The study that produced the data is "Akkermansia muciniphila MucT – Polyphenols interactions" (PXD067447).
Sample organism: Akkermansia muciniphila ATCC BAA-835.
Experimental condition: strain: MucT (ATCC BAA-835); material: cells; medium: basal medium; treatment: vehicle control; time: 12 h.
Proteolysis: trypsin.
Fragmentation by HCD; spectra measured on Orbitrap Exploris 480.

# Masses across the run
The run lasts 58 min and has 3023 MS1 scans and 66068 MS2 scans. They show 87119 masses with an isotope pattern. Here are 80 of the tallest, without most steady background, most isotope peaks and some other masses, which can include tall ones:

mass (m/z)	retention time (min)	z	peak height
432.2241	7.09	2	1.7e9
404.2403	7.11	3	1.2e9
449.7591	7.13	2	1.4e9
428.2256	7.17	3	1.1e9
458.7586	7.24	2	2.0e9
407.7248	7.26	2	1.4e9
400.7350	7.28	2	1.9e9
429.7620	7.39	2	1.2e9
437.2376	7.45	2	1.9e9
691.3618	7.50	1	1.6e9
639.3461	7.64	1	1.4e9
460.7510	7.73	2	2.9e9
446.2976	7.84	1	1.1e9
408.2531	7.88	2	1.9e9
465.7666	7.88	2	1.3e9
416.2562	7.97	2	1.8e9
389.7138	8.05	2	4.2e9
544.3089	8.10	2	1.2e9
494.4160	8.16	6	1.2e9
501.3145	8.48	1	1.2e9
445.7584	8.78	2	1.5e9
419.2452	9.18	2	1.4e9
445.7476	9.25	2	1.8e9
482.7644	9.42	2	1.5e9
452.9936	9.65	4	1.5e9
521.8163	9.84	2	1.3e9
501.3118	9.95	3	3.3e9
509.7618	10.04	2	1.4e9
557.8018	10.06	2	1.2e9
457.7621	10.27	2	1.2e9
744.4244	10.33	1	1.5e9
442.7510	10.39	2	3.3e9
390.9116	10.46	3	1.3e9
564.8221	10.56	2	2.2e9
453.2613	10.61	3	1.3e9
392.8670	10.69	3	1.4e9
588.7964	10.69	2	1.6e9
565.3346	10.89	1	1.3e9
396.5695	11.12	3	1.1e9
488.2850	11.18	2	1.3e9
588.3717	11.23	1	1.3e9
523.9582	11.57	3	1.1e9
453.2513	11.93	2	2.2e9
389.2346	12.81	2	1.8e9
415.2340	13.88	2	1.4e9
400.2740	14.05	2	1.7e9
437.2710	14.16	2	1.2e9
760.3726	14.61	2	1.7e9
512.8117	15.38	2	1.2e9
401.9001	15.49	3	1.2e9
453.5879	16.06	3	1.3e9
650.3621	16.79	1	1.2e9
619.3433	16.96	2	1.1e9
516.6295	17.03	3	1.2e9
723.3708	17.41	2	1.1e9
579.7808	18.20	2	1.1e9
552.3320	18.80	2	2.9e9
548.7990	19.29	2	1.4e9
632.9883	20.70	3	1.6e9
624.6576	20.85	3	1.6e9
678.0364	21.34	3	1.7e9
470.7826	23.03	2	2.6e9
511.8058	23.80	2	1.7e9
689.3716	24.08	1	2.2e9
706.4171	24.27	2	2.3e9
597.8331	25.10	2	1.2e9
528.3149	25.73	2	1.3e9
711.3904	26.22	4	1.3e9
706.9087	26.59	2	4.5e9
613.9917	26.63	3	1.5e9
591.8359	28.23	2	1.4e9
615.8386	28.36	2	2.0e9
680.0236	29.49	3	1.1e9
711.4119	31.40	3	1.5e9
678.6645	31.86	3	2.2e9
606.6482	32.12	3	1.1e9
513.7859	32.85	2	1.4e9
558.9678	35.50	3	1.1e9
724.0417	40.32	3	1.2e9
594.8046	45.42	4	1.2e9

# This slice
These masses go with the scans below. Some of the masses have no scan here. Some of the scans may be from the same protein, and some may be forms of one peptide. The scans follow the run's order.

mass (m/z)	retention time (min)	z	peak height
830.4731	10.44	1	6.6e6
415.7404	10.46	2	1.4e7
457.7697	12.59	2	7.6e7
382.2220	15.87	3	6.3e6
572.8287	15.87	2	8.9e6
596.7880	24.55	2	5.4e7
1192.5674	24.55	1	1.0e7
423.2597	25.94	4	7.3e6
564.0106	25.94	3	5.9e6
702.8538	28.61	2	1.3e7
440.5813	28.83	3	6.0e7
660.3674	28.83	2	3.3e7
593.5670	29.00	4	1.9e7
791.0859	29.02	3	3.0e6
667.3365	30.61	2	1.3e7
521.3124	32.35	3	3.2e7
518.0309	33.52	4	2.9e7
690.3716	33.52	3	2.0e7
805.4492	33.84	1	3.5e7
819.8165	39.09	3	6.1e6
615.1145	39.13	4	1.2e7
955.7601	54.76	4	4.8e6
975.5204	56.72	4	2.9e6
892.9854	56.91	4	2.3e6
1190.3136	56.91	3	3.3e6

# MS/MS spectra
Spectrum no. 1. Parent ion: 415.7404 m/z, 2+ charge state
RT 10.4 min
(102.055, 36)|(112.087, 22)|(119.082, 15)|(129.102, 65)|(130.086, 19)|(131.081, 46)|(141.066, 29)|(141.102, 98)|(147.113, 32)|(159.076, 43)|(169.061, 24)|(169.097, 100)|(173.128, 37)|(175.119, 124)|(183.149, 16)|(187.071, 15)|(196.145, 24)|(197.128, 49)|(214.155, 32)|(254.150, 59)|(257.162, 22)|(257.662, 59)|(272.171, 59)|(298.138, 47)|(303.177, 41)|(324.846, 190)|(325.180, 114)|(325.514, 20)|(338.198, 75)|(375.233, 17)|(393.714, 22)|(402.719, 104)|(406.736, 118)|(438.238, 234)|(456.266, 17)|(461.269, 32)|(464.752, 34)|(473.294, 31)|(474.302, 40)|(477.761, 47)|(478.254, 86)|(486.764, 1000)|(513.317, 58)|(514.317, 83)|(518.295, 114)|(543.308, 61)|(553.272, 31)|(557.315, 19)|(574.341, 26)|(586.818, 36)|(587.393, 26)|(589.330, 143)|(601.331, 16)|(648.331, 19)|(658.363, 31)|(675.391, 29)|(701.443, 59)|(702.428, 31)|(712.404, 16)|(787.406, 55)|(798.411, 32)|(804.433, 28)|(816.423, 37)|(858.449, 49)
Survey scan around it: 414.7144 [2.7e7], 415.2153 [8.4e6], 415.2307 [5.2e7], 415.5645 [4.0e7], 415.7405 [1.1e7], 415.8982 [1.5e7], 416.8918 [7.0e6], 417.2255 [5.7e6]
Peptide candidates: {"QLAGGGSLK": "90%"}
From: Vitamin B12-dependent ribonucleotide reductase (Amuc_1970, B2UNR7)
Explained peaks: {"129.102": "y(1)-H2O", "130.086": "y(1)-NH3", "147.113": "y(1)", "214.155": "a(2)", "406.736": "precursor-H2O^2", "461.269": "y(5)", "518.295": "y(6)", "553.272": "b(7)-H2O", "589.330": "y(7)", "702.428": "y(8)"}

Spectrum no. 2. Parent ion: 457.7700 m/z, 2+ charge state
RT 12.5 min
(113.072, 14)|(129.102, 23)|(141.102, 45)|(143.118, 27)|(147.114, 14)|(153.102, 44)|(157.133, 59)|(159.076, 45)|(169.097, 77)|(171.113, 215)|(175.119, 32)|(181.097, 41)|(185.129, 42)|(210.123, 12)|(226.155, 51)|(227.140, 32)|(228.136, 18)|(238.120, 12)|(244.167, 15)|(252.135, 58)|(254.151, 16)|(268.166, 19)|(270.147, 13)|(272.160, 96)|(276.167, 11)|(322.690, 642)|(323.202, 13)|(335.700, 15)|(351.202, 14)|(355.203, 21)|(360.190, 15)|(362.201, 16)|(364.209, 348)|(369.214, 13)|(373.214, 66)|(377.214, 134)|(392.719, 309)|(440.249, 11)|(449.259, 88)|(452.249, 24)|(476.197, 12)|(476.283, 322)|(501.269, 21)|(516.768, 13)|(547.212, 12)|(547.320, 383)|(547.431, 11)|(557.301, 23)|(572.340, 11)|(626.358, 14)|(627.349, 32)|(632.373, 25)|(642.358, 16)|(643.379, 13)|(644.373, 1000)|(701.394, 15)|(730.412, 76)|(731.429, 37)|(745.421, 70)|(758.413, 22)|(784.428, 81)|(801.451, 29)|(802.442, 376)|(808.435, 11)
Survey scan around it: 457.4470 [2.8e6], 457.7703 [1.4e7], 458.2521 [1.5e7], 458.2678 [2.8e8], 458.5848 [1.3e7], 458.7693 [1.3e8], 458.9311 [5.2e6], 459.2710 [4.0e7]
Peptide candidates: {"LASALPSQK": "99%"}
From: Vitamin B12-dependent ribonucleotide reductase (Amuc_1970, B2UNR7)
Explained peaks: {"129.102": "y(1)-H2O", "147.114": "y(1)", "157.133": "a(2)", "185.129": "b(2)", "244.167": "a(3)", "254.151": "b(3)-H2O", "272.160": "b(3)", "362.201": "y(3)", "392.719": "y(8)-NH3^2", "449.259": "precursor-NH3^2", "572.340": "y(5)", "626.358": "y(6)-NH3", "643.379": "y(6)", "730.412": "y(7)", "784.428": "y(8)-NH3", "801.451": "y(8)"}
Likely co-fragmented peptide: IGTPAVTTR [z=2] - b(2) 171.113, y(1) 175.119, y(2) 276.167, b(4) 369.214, y(3) 377.214, b(5) 440.249, y(4) 476.283, y(5) 547.320, y(6) 644.373, y(7) 745.421, y(8) 802.442

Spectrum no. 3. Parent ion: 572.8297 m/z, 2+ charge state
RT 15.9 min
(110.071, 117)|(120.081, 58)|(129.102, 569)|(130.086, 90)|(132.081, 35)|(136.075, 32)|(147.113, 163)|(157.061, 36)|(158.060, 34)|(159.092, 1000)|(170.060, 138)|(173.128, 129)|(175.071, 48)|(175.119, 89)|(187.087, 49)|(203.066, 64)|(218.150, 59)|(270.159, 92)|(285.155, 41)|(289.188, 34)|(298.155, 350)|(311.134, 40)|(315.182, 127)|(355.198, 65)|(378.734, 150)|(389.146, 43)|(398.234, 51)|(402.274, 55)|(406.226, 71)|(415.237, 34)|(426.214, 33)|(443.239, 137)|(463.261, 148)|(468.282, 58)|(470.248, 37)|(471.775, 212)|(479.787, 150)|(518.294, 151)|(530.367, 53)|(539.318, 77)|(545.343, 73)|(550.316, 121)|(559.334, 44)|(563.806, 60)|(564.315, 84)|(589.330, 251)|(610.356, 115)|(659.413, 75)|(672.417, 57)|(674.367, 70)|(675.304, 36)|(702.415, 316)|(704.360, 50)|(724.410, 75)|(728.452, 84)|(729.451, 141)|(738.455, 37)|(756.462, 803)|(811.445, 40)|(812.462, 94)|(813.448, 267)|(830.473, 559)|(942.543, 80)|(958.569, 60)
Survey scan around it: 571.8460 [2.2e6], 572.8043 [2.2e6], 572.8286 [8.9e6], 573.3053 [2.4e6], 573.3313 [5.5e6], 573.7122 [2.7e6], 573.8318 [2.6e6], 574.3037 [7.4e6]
Compared with scan 1, the neutral mass is about 314.18 Da heavier. The peaks in common include that scan's y(1), y(6), y(7) and y(8).
Peptide candidates: {"WKQLAGGGSLK": "99%"}
From: Vitamin B12-dependent ribonucleotide reductase (Amuc_1970, B2UNR7)
Explained peaks: {"129.102": "y(1)-H2O", "130.086": "y(1)-NH3", "147.113": "y(1)", "159.092": "imm. W", "298.155": "b(2)-NH3", "315.182": "b(2)", "426.214": "b(3)-NH3", "443.239": "b(3)", "479.787": "y(10)^2", "518.294": "y(6)", "564.315": "precursor-NH3^2", "589.330": "y(7)", "702.415": "y(8)", "812.462": "y(9)-H2O", "813.448": "y(9)-NH3", "830.473": "y(9)", "958.569": "y(10)"}

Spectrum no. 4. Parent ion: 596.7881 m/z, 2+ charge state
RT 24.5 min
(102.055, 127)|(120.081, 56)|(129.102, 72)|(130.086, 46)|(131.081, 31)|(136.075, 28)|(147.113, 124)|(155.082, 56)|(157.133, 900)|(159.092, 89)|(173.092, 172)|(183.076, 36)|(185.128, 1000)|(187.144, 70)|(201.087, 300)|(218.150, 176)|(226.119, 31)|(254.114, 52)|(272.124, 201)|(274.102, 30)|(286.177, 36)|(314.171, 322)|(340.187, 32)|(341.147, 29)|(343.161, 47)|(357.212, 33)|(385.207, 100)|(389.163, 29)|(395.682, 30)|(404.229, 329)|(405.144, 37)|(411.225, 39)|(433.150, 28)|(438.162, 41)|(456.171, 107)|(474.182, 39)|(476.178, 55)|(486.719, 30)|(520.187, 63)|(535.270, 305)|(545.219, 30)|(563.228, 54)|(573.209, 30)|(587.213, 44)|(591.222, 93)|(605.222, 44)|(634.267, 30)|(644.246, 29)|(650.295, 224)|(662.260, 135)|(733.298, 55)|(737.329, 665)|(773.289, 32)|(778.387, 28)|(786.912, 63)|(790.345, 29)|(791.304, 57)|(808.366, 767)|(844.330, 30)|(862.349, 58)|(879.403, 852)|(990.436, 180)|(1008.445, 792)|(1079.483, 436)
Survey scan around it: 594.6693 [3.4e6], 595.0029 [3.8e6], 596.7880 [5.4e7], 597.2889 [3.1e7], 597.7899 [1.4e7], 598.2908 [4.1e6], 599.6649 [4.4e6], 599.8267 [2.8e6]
Peptide candidates: {"LAEAASDMWAK": "99%"}
From: Vitamin B12-dependent ribonucleotide reductase (Amuc_1970, B2UNR7)
Explained peaks: {"102.055": "imm. E", "129.102": "y(1)-H2O", "130.086": "y(1)-NH3", "147.113": "y(1)", "157.133": "a(2)", "159.092": "imm. W", "173.092": "internal AE-CO", "183.076": "internal AE-H2O", "185.128": "b(2)", "201.087": "internal AE", "218.150": "y(2)", "254.114": "internal AEA-H2O", "272.124": "internal AEA", "274.102": "internal ASD", "286.177": "a(3)", "314.171": "b(3)", "343.161": "internal AEAA", "357.212": "a(4)", "385.207": "b(4)", "389.163": "internal MWA", "395.682": "y(7)-H2O^2", "404.229": "y(3)", "405.144": "internal ASDM", "520.187": "internal SDMW", "535.270": "y(4)", "650.295": "y(5)", "737.329": "y(6)", "808.366": "y(7)", "879.403": "y(8)", "990.436": "y(9)-H2O", "1008.445": "y(9)", "1079.483": "y(10)"}

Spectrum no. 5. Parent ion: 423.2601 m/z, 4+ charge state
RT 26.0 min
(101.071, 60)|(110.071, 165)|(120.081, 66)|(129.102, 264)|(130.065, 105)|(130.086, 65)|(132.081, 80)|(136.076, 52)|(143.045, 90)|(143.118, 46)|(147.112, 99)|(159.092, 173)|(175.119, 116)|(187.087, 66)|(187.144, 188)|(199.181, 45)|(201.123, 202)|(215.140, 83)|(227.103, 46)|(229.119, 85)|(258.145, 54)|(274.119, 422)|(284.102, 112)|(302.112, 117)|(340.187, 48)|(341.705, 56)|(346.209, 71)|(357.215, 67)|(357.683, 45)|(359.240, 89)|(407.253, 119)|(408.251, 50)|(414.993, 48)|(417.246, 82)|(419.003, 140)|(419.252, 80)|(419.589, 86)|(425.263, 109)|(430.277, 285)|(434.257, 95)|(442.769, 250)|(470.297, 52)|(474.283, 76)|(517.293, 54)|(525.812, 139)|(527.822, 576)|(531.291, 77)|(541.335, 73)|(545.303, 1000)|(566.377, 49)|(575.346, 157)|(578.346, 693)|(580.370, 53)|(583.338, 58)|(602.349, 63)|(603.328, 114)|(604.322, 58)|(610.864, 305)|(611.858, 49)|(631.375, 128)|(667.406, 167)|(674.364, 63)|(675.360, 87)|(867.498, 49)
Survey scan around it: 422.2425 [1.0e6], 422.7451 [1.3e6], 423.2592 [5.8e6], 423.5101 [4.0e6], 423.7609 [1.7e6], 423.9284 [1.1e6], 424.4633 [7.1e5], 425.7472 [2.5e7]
Peptide candidates: {"KDLLAVLRLHNAAQK": "99%"}
From: Vitamin B12-dependent ribonucleotide reductase (Amuc_1970, B2UNR7)
Explained peaks: {"101.071": "imm. Q", "110.071": "imm. H", "129.102": "y(1)-H2O", "130.086": "y(1)-NH3", "147.112": "y(1)", "227.103": "b(2)-NH3", "258.145": "y(2)-NH3", "340.187": "b(3)-NH3", "346.209": "y(3)", "357.215": "b(3)", "407.253": "internal RLH", "417.246": "y(4)", "419.003": "precursor-NH3^4", "419.252": "precursor-NH3^4 M+1", "425.263": "b(11)^3", "470.297": "b(4)", "517.293": "y(9)-NH3^2", "525.812": "y(9)^2", "531.291": "y(5)", "541.335": "b(5)", "575.346": "y(10)^2", "580.370": "b(10)^2", "602.349": "y(11)-NH3^2", "610.864": "y(11)^2", "667.406": "y(12)^2"}

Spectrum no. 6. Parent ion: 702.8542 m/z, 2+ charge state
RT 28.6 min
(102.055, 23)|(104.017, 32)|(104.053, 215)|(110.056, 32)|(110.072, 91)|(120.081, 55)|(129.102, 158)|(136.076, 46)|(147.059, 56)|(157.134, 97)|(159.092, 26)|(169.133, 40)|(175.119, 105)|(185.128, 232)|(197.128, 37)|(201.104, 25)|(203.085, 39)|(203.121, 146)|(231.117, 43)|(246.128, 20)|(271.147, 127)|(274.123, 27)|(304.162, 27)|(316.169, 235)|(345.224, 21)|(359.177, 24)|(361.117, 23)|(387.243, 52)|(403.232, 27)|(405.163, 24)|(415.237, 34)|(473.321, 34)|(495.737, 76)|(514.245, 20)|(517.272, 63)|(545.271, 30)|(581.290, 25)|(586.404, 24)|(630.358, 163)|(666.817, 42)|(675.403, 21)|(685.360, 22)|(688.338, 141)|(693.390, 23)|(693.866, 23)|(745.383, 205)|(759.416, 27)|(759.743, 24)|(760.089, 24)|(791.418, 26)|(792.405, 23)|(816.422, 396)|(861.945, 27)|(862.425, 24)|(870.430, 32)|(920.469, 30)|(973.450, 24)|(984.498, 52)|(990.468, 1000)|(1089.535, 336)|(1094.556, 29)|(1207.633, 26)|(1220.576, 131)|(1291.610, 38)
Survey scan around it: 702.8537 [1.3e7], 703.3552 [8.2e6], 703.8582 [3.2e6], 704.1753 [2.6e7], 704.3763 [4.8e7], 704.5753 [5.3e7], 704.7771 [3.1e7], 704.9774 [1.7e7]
Peptide candidates: {"LAMVC(+71.04)ADLNVER": "90%"}
From: Vitamin B12-dependent ribonucleotide reductase (Amuc_1970, B2UNR7)
Explained peaks: {"102.055": "imm. E", "104.053": "imm. M", "157.134": "a(2)", "175.119": "y(1)", "185.128": "b(2)", "203.085": "internal AM", "203.121": "internal MV-CO", "231.117": "internal MV", "246.128": "internal VC(+71.04)-CO", "274.123": "internal VC(+71.04)", "304.162": "y(2)", "316.169": "b(3)", "361.117": "internal C(+71.04)AD", "387.243": "a(4)", "403.232": "y(3)", "405.163": "internal MVC(+71.04)", "415.237": "b(4)", "495.737": "y(8)^2", "517.272": "y(4)", "545.271": "y(9)^2", "630.358": "y(5)", "745.383": "y(6)", "816.422": "y(7)", "990.468": "y(8)", "1089.535": "y(9)", "1220.576": "y(10)", "1291.610": "y(11)"}

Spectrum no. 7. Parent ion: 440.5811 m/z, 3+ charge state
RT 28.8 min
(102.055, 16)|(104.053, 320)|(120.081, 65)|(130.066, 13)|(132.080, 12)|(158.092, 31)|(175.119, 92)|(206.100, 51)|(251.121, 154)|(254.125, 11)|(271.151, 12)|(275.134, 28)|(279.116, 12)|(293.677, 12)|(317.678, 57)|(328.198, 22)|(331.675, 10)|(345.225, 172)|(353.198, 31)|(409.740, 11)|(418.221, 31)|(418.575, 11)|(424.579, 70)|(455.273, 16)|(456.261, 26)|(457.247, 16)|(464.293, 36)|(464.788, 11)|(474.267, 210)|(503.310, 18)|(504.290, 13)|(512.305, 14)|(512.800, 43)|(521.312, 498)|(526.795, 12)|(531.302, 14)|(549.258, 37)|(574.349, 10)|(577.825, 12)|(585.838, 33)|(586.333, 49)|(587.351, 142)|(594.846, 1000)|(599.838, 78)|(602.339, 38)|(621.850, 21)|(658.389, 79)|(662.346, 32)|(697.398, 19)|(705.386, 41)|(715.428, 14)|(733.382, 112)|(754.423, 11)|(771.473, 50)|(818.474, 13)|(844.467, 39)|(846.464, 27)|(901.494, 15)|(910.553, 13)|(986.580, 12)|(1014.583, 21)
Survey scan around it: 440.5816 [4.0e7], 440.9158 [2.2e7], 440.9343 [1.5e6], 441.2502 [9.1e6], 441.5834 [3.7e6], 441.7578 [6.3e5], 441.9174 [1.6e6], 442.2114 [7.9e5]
Peptide candidates: {"MFNRLALEGLR": "99%"}
From: Vitamin B12-dependent ribonucleotide reductase (Amuc_1970, B2UNR7)
Explained peaks: {"102.055": "imm. E", "104.053": "imm. M", "120.081": "imm. F", "158.092": "y(1)-NH3", "175.119": "y(1)", "251.121": "a(2)", "271.151": "internal NR", "275.134": "b(4)^2", "279.116": "b(2)", "328.198": "y(3)-NH3", "331.675": "b(5)^2", "345.225": "y(3)", "418.221": "internal FNR", "455.273": "internal NRLA", "456.261": "y(4)-H2O", "464.293": "y(8)^2", "474.267": "y(4)", "512.305": "y(9)-H2O^2", "512.800": "y(9)-NH3^2", "521.312": "y(9)^2", "531.302": "internal FNRL", "549.258": "b(4)", "585.838": "y(10)-H2O^2", "586.333": "y(10)-NH3^2", "587.351": "y(5)", "594.846": "y(10)^2", "658.389": "y(6)", "662.346": "b(5)", "705.386": "a(6)", "733.382": "b(6)", "771.473": "y(7)", "818.474": "a(7)", "846.464": "b(7)", "910.553": "y(8)-NH3"}

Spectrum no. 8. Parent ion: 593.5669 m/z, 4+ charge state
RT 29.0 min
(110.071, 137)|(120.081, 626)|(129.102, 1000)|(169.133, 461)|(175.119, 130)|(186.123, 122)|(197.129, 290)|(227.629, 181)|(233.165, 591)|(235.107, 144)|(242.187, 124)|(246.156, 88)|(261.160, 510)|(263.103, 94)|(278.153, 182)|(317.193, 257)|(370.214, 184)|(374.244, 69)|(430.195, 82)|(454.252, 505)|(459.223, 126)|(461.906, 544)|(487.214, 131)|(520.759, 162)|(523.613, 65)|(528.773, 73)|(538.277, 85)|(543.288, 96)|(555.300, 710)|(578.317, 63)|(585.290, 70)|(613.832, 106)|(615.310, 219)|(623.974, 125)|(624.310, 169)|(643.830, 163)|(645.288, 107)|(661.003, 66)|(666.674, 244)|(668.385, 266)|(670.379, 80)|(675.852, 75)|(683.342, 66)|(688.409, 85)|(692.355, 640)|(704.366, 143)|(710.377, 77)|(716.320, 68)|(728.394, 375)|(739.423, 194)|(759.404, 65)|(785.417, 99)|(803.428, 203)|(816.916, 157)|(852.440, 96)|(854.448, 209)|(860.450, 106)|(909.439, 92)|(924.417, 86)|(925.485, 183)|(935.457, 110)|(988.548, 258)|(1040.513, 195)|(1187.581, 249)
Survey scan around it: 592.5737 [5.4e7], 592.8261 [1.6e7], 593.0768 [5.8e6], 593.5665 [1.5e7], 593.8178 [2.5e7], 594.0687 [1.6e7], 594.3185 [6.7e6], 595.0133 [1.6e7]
Peptide candidates: {"FLIKGEDGKPVFDADALTHAAR": "99%"}
From: Vitamin B12-dependent ribonucleotide reductase (Amuc_1970, B2UNR7)
Explained peaks: {"110.071": "imm. H", "120.081": "imm. F", "169.133": "internal PV-CO", "175.119": "y(1)", "186.123": "internal KG", "197.129": "internal PV", "227.629": "y(4)^2", "233.165": "a(2)", "235.107": "internal FD-CO", "242.187": "internal IK", "246.156": "y(2)", "261.160": "b(2)", "263.103": "internal FD", "278.153": "y(5)^2", "317.193": "y(3)", "370.214": "y(7)^2", "374.244": "b(3)", "430.195": "internal KGED", "454.252": "y(4)", "459.223": "internal PVFD", "461.906": "y(13)^3", "520.759": "y(10)^2", "523.613": "y(15)^3", "538.277": "y(5)-NH3", "555.300": "y(5)", "585.290": "y(11)-H2O^2", "623.974": "y(18)^3", "624.310": "y(18)^3 M+1", "643.830": "y(12)^2", "645.288": "internal PVFDAD", "666.674": "y(19)^3", "668.385": "y(6)", "683.342": "y(13)-H2O^2", "688.409": "b(6)", "692.355": "y(13)^2", "704.366": "y(20)^3", "739.423": "y(7)", "759.404": "b(14)^2", "785.417": "b(7)-H2O", "803.428": "b(7)", "816.916": "b(15)^2", "852.440": "b(16)^2", "854.448": "y(8)", "860.450": "b(8)", "925.485": "y(9)", "935.457": "y(18)^2", "988.548": "b(9)", "1040.513": "y(10)", "1187.581": "y(11)"}

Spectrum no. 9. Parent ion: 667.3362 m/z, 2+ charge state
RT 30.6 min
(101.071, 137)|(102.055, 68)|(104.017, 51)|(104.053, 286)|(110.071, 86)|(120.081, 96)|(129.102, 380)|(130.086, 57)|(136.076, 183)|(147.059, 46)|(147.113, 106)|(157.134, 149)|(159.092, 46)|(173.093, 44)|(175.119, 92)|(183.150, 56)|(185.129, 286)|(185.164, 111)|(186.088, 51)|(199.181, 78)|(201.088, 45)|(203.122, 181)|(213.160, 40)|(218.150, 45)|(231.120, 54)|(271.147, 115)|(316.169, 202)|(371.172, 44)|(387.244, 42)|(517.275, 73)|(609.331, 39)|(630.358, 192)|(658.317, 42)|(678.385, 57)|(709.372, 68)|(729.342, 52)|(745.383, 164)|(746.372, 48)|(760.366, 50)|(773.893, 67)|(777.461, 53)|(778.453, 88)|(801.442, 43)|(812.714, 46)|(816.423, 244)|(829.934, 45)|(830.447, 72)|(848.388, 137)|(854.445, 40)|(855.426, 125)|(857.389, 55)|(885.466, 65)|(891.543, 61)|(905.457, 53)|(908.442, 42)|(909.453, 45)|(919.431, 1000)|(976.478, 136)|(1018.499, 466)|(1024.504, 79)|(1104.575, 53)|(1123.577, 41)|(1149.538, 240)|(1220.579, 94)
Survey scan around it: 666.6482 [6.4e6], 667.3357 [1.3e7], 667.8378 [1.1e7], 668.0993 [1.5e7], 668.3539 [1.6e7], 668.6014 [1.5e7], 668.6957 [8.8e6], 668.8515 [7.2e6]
Relative to scan 6, the neutral mass is about 71.04 Da lighter. Shared peaks include scan 6's b(2), b(3), y(1), y(4), y(5), y(6) and y(7). Moved by the same mass: that scan's y(8) to 919.431, y(9) to 1018.499, y(10) to 1149.538, y(11) to 1220.579.
Peptide candidates: {"LAMVCADLNVER": "99%"}
From: Vitamin B12-dependent ribonucleotide reductase (Amuc_1970, B2UNR7)
Explained peaks: {"102.055": "imm. E", "104.053": "imm. M", "157.134": "a(2)", "175.119": "y(1)", "185.129": "b(2)", "316.169": "b(3)", "517.275": "y(4)", "630.358": "y(5)", "745.383": "y(6)", "816.423": "y(7)", "919.431": "y(8)", "1018.499": "y(9)", "1149.538": "y(10)", "1220.579": "y(11)"}

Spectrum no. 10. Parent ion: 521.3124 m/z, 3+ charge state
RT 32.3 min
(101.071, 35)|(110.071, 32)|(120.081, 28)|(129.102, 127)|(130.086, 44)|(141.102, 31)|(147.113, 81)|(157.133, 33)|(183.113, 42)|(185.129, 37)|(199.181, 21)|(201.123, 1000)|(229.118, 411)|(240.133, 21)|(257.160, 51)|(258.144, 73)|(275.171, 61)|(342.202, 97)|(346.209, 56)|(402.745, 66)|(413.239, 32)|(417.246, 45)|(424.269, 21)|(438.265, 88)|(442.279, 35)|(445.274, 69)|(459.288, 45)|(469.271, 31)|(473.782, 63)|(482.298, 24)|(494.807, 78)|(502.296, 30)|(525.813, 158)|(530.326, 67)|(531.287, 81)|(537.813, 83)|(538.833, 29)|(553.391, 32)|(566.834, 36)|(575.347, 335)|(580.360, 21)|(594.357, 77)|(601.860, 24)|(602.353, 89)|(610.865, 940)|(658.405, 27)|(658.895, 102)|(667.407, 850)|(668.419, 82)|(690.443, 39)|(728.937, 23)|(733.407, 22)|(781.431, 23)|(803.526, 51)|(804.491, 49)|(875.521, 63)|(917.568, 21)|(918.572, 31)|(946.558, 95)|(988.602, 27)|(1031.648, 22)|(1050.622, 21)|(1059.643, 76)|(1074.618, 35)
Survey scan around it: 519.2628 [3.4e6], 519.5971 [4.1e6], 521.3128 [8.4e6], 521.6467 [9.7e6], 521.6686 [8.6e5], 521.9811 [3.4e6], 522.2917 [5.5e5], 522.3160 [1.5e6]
Relative to scan 5, the neutral mass is about 128.10 Da lighter. Recurring here: scan 5's y(1), y(3), y(4), y(5), y(9)^2, y(10)^2, y(11)^2 and y(12)^2. Moved by the same mass: scan 5's b(3) to 229.118 (b(2) here), b(4) to 342.202 (b(3) here), b(5) to 413.239 (b(4) here).
Peptide candidates: {"DLLAVLRLHNAAQK": "99%"}
From: Vitamin B12-dependent ribonucleotide reductase (Amuc_1970, B2UNR7)
Explained peaks: {"101.071": "imm. Q", "110.071": "imm. H", "129.102": "y(1)-H2O", "130.086": "y(1)-NH3", "147.113": "y(1)", "157.133": "internal LA-CO", "185.129": "internal LA", "201.123": "a(2)", "229.118": "b(2)", "257.160": "y(2)-H2O", "258.144": "y(2)-NH3", "275.171": "y(2)", "342.202": "b(3)", "346.209": "y(3)", "413.239": "b(4)", "417.246": "y(4)", "445.274": "y(12)^3", "469.271": "y(8)^2", "525.813": "y(9)^2", "531.287": "y(5)", "566.834": "y(10)-NH3^2", "575.347": "y(10)^2", "602.353": "y(11)-NH3^2", "610.865": "y(11)^2", "658.895": "y(12)-NH3^2", "667.407": "y(12)^2", "781.431": "y(7)", "1050.622": "y(9)"}

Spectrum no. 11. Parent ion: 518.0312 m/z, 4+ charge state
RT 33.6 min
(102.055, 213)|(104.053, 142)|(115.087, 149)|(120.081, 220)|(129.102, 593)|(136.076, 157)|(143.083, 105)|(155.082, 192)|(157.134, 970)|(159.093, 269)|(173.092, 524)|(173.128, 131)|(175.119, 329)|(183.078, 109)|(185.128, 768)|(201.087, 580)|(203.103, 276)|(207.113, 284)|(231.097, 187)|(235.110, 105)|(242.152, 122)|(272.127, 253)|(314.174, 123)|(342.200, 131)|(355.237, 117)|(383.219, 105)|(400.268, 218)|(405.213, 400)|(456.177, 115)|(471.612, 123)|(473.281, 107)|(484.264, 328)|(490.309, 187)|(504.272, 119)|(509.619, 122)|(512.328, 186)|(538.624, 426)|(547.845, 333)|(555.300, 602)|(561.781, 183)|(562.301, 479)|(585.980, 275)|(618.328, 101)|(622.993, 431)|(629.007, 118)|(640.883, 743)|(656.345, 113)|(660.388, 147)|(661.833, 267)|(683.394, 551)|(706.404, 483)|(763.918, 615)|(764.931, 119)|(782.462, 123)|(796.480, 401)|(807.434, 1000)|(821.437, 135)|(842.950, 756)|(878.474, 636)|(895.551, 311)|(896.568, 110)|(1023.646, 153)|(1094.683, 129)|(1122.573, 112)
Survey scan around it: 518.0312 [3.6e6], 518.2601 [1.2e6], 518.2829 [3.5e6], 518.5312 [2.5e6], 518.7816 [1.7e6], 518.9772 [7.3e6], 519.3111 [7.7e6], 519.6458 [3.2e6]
Against scan 4, this peptide measures about 876.53 Da heavier. The peaks in common include that scan's b(2) and b(3). Shifted by that mass: that scan's y(1) to 1023.646 (y(9) here), y(2) to 1094.683 (y(10) here).
Peptide candidates: {"LAEAASDMWAKVIKATAHR": "99%"}
From: Vitamin B12-dependent ribonucleotide reductase (Amuc_1970, B2UNR7)
Explained peaks: {"102.055": "imm. E", "104.053": "imm. M", "115.087": "internal AA-CO", "143.083": "internal AA", "155.082": "internal AT-H2O", "157.134": "a(2)", "159.093": "imm. W", "173.092": "internal AT", "175.119": "y(1)", "183.078": "internal AE-H2O", "185.128": "b(2)", "201.087": "internal AE", "272.127": "internal AEA", "314.174": "b(3)", "342.200": "y(6)^2", "383.219": "y(3)", "484.264": "y(4)", "509.619": "y(13)^3", "512.328": "y(9)^2", "538.624": "y(14)^3", "547.845": "y(10)^2", "555.300": "y(5)", "562.301": "y(15)^3", "585.980": "y(16)^3", "640.883": "y(11)^2", "683.394": "y(6)", "706.404": "y(12)^2", "763.918": "y(13)^2", "796.480": "y(7)", "807.434": "y(14)^2", "842.950": "y(15)^2", "878.474": "y(16)^2", "895.551": "y(8)", "1023.646": "y(9)", "1094.683": "y(10)"}

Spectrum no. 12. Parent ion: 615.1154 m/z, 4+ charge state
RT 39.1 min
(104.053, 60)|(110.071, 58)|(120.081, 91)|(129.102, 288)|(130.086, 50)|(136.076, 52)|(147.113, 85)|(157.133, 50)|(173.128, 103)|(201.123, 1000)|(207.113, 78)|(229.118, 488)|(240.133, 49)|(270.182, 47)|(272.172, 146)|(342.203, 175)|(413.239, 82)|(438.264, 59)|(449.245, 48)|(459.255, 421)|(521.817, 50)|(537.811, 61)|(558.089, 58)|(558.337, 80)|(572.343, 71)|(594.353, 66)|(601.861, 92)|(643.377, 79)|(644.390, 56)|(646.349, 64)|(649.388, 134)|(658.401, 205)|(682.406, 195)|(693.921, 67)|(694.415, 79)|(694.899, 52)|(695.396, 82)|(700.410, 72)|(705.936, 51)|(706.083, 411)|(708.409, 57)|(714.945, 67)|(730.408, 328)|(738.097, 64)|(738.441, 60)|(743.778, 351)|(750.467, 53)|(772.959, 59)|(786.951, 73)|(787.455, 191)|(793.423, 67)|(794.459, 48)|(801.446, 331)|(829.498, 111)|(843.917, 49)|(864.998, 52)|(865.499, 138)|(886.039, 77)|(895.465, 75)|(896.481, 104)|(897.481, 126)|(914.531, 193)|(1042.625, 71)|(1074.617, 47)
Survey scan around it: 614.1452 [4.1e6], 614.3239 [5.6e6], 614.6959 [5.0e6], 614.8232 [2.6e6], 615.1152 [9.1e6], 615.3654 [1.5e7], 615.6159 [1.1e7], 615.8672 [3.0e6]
Relative to scan 10, this peptide measures about 895.52 Da heavier. The peaks in common include that scan's b(2), b(3), b(4) and y(1). Moved by the same mass, divided by the ion's charge: that scan's y(12)^3 to 743.778 (y(21)^3 here).
Peptide candidates: {"DLLAVLRLHNAAQKLASALPSQK": "99%"}
From: Vitamin B12-dependent ribonucleotide reductase (Amuc_1970, B2UNR7)
Explained peaks: {"110.071": "imm. H", "129.102": "y(1)-H2O", "130.086": "y(1)-NH3", "147.113": "y(1)", "201.123": "a(2)", "229.118": "b(2)", "342.203": "b(3)", "413.239": "b(4)", "459.255": "y(4)", "521.817": "y(10)^2", "558.089": "y(21)^4", "558.337": "y(21)^4 M+1", "572.343": "y(5)", "643.377": "y(6)", "649.388": "y(18)^3", "682.406": "y(19)^3", "706.083": "y(20)^3", "708.409": "b(13)^2", "730.408": "y(7)", "743.778": "y(21)^3", "801.446": "y(8)", "914.531": "y(9)", "1042.625": "y(10)"}

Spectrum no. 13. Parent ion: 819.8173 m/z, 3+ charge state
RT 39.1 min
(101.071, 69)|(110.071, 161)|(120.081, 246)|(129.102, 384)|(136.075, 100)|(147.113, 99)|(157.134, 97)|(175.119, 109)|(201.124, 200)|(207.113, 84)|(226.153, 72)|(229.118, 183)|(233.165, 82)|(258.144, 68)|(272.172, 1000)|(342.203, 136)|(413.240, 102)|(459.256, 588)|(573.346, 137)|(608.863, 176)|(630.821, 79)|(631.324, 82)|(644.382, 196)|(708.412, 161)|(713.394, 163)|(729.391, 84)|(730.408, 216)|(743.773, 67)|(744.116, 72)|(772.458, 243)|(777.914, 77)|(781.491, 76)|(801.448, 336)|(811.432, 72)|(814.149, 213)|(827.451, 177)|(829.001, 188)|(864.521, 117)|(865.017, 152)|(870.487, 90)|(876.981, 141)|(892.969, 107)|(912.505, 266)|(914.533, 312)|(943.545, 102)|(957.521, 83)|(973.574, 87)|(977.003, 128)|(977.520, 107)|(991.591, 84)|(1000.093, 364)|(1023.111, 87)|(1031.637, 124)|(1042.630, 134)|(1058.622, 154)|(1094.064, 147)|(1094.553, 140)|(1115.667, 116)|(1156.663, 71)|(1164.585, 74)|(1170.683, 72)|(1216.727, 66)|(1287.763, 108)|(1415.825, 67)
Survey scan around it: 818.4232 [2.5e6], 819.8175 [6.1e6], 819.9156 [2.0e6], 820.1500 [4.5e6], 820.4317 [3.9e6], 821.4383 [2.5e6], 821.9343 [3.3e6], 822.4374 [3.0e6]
Same neutral mass as scan 12, in a different charge state and at about the same time. Shared peaks include that scan's b(4), b(13)^2, y(1), y(4), y(7), y(8), y(9) and y(10).
Peptide candidates: {"DLLAVLRLHNAAQKLASALPSQK": "99%"}
From: Vitamin B12-dependent ribonucleotide reductase (Amuc_1970, B2UNR7)
Explained peaks: {"101.071": "imm. Q", "110.071": "imm. H", "129.102": "y(1)-H2O", "147.113": "y(1)", "201.124": "a(2)", "229.118": "b(2)", "258.144": "y(2)-NH3", "342.203": "b(3)", "413.240": "b(4)", "459.256": "y(4)", "573.346": "b(10)^2", "608.863": "b(11)^2", "644.382": "b(12)^2", "708.412": "b(13)^2", "713.394": "y(7)-NH3", "730.408": "y(7)", "772.458": "b(14)^2", "781.491": "b(7)", "801.448": "y(8)", "814.149": "precursor-NH3^3", "829.001": "b(15)^2", "864.521": "b(16)^2", "865.017": "b(16)^2 M+1", "914.533": "y(9)", "943.545": "b(18)^2", "973.574": "y(18)^2", "991.591": "b(19)-NH3^2", "1000.093": "b(19)^2", "1023.111": "y(19)^2", "1031.637": "b(9)", "1042.630": "y(10)", "1058.622": "y(20)^2", "1170.683": "y(11)", "1216.727": "b(11)", "1287.763": "b(12)", "1415.825": "b(13)"}

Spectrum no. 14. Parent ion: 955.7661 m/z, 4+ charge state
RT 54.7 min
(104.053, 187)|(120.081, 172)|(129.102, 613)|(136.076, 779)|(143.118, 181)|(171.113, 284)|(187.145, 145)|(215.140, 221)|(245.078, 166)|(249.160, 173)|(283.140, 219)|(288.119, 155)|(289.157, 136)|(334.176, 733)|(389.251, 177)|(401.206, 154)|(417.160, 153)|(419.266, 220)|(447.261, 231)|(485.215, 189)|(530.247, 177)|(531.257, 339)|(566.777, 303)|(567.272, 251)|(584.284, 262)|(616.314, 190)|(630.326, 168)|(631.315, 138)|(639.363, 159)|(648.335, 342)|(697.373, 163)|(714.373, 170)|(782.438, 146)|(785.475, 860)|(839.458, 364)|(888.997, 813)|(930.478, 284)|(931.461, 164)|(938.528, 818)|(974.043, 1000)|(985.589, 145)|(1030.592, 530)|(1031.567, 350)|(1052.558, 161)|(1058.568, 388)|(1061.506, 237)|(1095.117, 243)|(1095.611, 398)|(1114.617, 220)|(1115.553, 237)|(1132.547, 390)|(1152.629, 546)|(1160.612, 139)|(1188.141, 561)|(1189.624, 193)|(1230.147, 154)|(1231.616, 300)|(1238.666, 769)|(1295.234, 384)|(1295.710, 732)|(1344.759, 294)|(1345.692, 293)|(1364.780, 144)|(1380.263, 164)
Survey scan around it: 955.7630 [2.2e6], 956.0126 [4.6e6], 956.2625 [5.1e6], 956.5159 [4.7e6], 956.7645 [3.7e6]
Peptide candidates: {"VAYISNPANMAVLTADELAVVNGAAHIESIPWLNKK": "90%"}
From: Vitamin B12-dependent ribonucleotide reductase (Amuc_1970, B2UNR7)
Explained peaks: {"104.053": "imm. M", "129.102": "y(1)-H2O", "136.076": "imm. Y", "143.118": "a(2)", "171.113": "b(2)", "187.145": "internal LT-CO", "215.140": "internal LT", "245.078": "internal DE", "283.140": "internal NPA", "288.119": "internal TAD", "334.176": "b(3)", "389.251": "y(3)", "401.206": "internal LTAD", "417.160": "internal TADE", "419.266": "a(4)", "447.261": "b(4)", "485.215": "internal PANMA", "584.284": "internal PANMAV", "630.326": "b(6)-H2O", "631.315": "b(6)-NH3", "639.363": "internal PWLNK", "648.335": "b(6)", "782.438": "y(14)^2", "785.475": "y(6)", "839.458": "y(15)^2", "888.997": "y(16)^2", "930.478": "b(9)", "938.528": "y(17)^2", "974.043": "y(18)^2", "985.589": "y(8)", "1030.592": "y(19)^2", "1061.506": "b(10)", "1095.117": "y(20)^2", "1095.611": "y(20)^2 M+1", "1114.617": "y(9)", "1132.547": "b(11)", "1152.629": "y(21)^2", "1188.141": "y(22)^2", "1230.147": "y(23)-NH3^2", "1231.616": "b(12)", "1238.666": "y(23)^2", "1364.780": "y(11)", "1380.263": "y(26)^2"}

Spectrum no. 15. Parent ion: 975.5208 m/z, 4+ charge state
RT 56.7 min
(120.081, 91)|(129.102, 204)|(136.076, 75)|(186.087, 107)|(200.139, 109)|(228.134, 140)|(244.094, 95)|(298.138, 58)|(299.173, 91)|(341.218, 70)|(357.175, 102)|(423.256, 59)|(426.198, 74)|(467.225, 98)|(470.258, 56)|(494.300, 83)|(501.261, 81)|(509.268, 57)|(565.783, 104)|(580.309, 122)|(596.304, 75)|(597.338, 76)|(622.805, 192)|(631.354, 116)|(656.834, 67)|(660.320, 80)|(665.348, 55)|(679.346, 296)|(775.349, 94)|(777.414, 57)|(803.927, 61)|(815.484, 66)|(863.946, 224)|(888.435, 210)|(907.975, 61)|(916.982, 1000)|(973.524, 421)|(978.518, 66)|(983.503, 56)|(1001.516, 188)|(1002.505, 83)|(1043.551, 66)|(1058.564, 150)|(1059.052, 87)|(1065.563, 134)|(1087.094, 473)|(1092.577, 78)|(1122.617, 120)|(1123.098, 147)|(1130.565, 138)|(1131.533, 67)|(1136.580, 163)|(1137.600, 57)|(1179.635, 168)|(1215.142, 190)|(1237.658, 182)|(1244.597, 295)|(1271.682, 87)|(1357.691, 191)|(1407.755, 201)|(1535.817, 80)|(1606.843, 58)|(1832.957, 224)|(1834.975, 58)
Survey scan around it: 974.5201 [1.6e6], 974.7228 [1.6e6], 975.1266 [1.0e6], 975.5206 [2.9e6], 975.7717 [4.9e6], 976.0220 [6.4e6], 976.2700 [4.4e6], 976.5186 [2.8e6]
Peptide candidates: {"DSKTLDDLIENIIANAGGILPEAQGLTASYALHAYLK": "99%"}
From: Vitamin B12-dependent ribonucleotide reductase (Amuc_1970, B2UNR7)
Explained peaks: {"129.102": "y(1)-H2O", "136.076": "imm. Y", "186.087": "internal AN", "200.139": "internal NI-CO", "228.134": "internal NI", "244.094": "internal EN", "298.138": "internal PEA", "299.173": "internal IAN", "341.218": "internal NII", "357.175": "internal IEN", "423.256": "y(3)", "426.198": "internal PEAQ", "470.258": "internal LIEN", "494.300": "y(4)", "501.261": "b(9)^2", "565.783": "b(10)^2", "596.304": "internal PEAQGL", "622.805": "b(11)^2", "631.354": "y(5)", "660.320": "b(6)", "679.346": "b(12)^2", "775.349": "b(7)", "803.927": "y(15)^2", "815.484": "y(7)", "863.946": "b(16)^2", "888.435": "b(8)", "907.975": "y(17)-H2O^2", "916.982": "y(17)^2", "973.524": "y(18)^2", "983.503": "b(9)-H2O", "1001.516": "b(9)", "1058.564": "y(20)^2", "1065.563": "y(9)", "1087.094": "y(21)^2", "1122.617": "y(22)^2", "1130.565": "b(10)", "1179.635": "y(23)^2", "1215.142": "y(24)^2", "1237.658": "y(11)", "1244.597": "b(11)", "1271.682": "y(25)^2", "1357.691": "b(12)", "1407.755": "y(13)", "1535.817": "y(14)", "1606.843": "y(15)", "1832.957": "y(17)"}

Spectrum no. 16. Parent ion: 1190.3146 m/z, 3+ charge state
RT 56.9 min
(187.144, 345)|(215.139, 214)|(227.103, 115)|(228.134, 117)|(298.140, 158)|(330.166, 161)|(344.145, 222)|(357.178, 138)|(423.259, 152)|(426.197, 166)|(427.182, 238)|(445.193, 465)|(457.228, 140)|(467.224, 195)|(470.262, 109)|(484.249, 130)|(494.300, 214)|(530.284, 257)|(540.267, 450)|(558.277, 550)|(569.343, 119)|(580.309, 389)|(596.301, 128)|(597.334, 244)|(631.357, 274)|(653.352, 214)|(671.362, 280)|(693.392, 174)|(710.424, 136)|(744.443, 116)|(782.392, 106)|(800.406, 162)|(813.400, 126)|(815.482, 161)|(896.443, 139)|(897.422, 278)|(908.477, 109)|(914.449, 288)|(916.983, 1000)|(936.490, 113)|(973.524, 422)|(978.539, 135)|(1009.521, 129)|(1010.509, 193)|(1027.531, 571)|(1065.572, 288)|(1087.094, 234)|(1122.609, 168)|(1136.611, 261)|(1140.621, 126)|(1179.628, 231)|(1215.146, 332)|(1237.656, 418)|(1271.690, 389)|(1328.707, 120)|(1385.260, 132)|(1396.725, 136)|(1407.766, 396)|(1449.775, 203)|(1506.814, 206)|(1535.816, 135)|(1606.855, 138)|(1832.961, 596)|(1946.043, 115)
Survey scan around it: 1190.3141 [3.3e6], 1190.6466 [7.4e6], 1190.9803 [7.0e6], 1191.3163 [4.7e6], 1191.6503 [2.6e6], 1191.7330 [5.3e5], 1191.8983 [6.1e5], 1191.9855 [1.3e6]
Against scan 15, this peptide measures about 330.13 Da lighter. Shared peaks include scan 15's y(17), y(17)^2, y(18)^2, y(21)^2, y(22)^2, y(23)^2, y(24)^2 and y(25)^2. Moved by the same mass: that scan's b(11) to 914.449 (b(8) here).
Peptide candidates: {"TLDDLIENIIANAGGILPEAQGLTASYALHAYLK": "90%"}
From: Vitamin B12-dependent ribonucleotide reductase (Amuc_1970, B2UNR7)
Explained peaks: {"187.144": "a(2)", "215.139": "b(2)", "227.103": "internal PE", "228.134": "internal NI", "298.140": "internal PEA", "330.166": "b(3)", "344.145": "internal LDD", "357.178": "internal IEN", "423.259": "y(3)", "426.197": "internal PEAQ", "427.182": "b(4)-H2O", "445.193": "b(4)", "457.228": "internal LDDL", "470.262": "internal LIEN", "494.300": "y(4)", "530.284": "a(5)", "540.267": "b(5)-H2O", "558.277": "b(5)", "596.301": "internal PEAQGL", "631.357": "y(5)", "653.352": "b(6)-H2O", "671.362": "b(6)", "744.443": "y(6)", "782.392": "b(7)-H2O", "800.406": "b(7)", "815.482": "y(7)", "896.443": "b(8)-H2O", "897.422": "b(8)-NH3", "908.477": "y(17)-NH3^2", "914.449": "b(8)", "916.983": "y(17)^2", "973.524": "y(18)^2", "978.539": "y(8)", "1009.521": "b(9)-H2O", "1010.509": "b(9)-NH3", "1027.531": "b(9)", "1065.572": "y(9)", "1087.094": "y(21)^2", "1122.609": "y(22)^2", "1136.611": "y(10)", "1140.621": "b(10)", "1179.628": "y(23)^2", "1215.146": "y(24)^2", "1237.656": "y(11)", "1271.690": "y(25)^2", "1385.260": "y(27)^2", "1396.725": "b(13)", "1407.766": "y(13)", "1449.775": "y(28)^2", "1535.816": "y(14)", "1606.855": "y(15)", "1832.961": "y(17)", "1946.043": "y(18)"}

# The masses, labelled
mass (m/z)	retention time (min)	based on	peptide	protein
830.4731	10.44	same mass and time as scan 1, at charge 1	QLAGGGSLK	Vitamin B12-dependent ribonucleotide reductase (B2UNR7)
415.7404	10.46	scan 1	QLAGGGSLK	Vitamin B12-dependent ribonucleotide reductase (B2UNR7)
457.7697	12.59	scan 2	LASALPSQK	Vitamin B12-dependent ribonucleotide reductase (B2UNR7)
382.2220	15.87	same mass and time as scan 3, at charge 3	WKQLAGGGSLK	Vitamin B12-dependent ribonucleotide reductase (B2UNR7)
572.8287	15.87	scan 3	WKQLAGGGSLK	Vitamin B12-dependent ribonucleotide reductase (B2UNR7)
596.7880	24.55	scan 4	LAEAASDMWAK	Vitamin B12-dependent ribonucleotide reductase (B2UNR7)
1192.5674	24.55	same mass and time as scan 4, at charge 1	LAEAASDMWAK	Vitamin B12-dependent ribonucleotide reductase (B2UNR7)
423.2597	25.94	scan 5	KDLLAVLRLHNAAQK	Vitamin B12-dependent ribonucleotide reductase (B2UNR7)
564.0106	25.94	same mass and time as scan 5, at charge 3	KDLLAVLRLHNAAQK	Vitamin B12-dependent ribonucleotide reductase (B2UNR7)
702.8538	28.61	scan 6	LAMVC(+71.04)ADLNVER	Vitamin B12-dependent ribonucleotide reductase (B2UNR7)
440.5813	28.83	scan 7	MFNRLALEGLR	Vitamin B12-dependent ribonucleotide reductase (B2UNR7)
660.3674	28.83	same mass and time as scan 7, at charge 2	MFNRLALEGLR	Vitamin B12-dependent ribonucleotide reductase (B2UNR7)
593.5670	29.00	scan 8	FLIKGEDGKPVFDADALTHAAR	Vitamin B12-dependent ribonucleotide reductase (B2UNR7)
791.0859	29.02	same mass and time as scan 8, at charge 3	FLIKGEDGKPVFDADALTHAAR	Vitamin B12-dependent ribonucleotide reductase (B2UNR7)
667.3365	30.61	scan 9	LAMVCADLNVER	Vitamin B12-dependent ribonucleotide reductase (B2UNR7)
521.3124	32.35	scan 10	DLLAVLRLHNAAQK	Vitamin B12-dependent ribonucleotide reductase (B2UNR7)
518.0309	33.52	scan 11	LAEAASDMWAKVIKATAHR	Vitamin B12-dependent ribonucleotide reductase (B2UNR7)
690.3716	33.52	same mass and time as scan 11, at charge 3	LAEAASDMWAKVIKATAHR	Vitamin B12-dependent ribonucleotide reductase (B2UNR7)
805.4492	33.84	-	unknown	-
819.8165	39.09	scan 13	DLLAVLRLHNAAQKLASALPSQK	Vitamin B12-dependent ribonucleotide reductase (B2UNR7)
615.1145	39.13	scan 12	DLLAVLRLHNAAQKLASALPSQK	Vitamin B12-dependent ribonucleotide reductase (B2UNR7)
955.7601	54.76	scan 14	VAYISNPANMAVLTADELAVVNGAAHIESIPWLNKK	Vitamin B12-dependent ribonucleotide reductase (B2UNR7)
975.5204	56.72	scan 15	DSKTLDDLIENIIANAGGILPEAQGLTASYALHAYLK	Vitamin B12-dependent ribonucleotide reductase (B2UNR7)
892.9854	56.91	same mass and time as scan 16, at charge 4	TLDDLIENIIANAGGILPEAQGLTASYALHAYLK	Vitamin B12-dependent ribonucleotide reductase (B2UNR7)
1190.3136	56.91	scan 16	TLDDLIENIIANAGGILPEAQGLTASYALHAYLK	Vitamin B12-dependent ribonucleotide reductase (B2UNR7)

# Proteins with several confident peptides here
- Scans 1, 2, 3, 4, 5, 6, 7, 8, 9, 10, 11, 12, 13, 14, 15 and 16: 14 peptides of Vitamin B12-dependent ribonucleotide reductase (Amuc_1970, B2UNR7). These scans cover residues 475-508, 586-646, 665-683, 719-740 and 810-845 of its 1180 residues.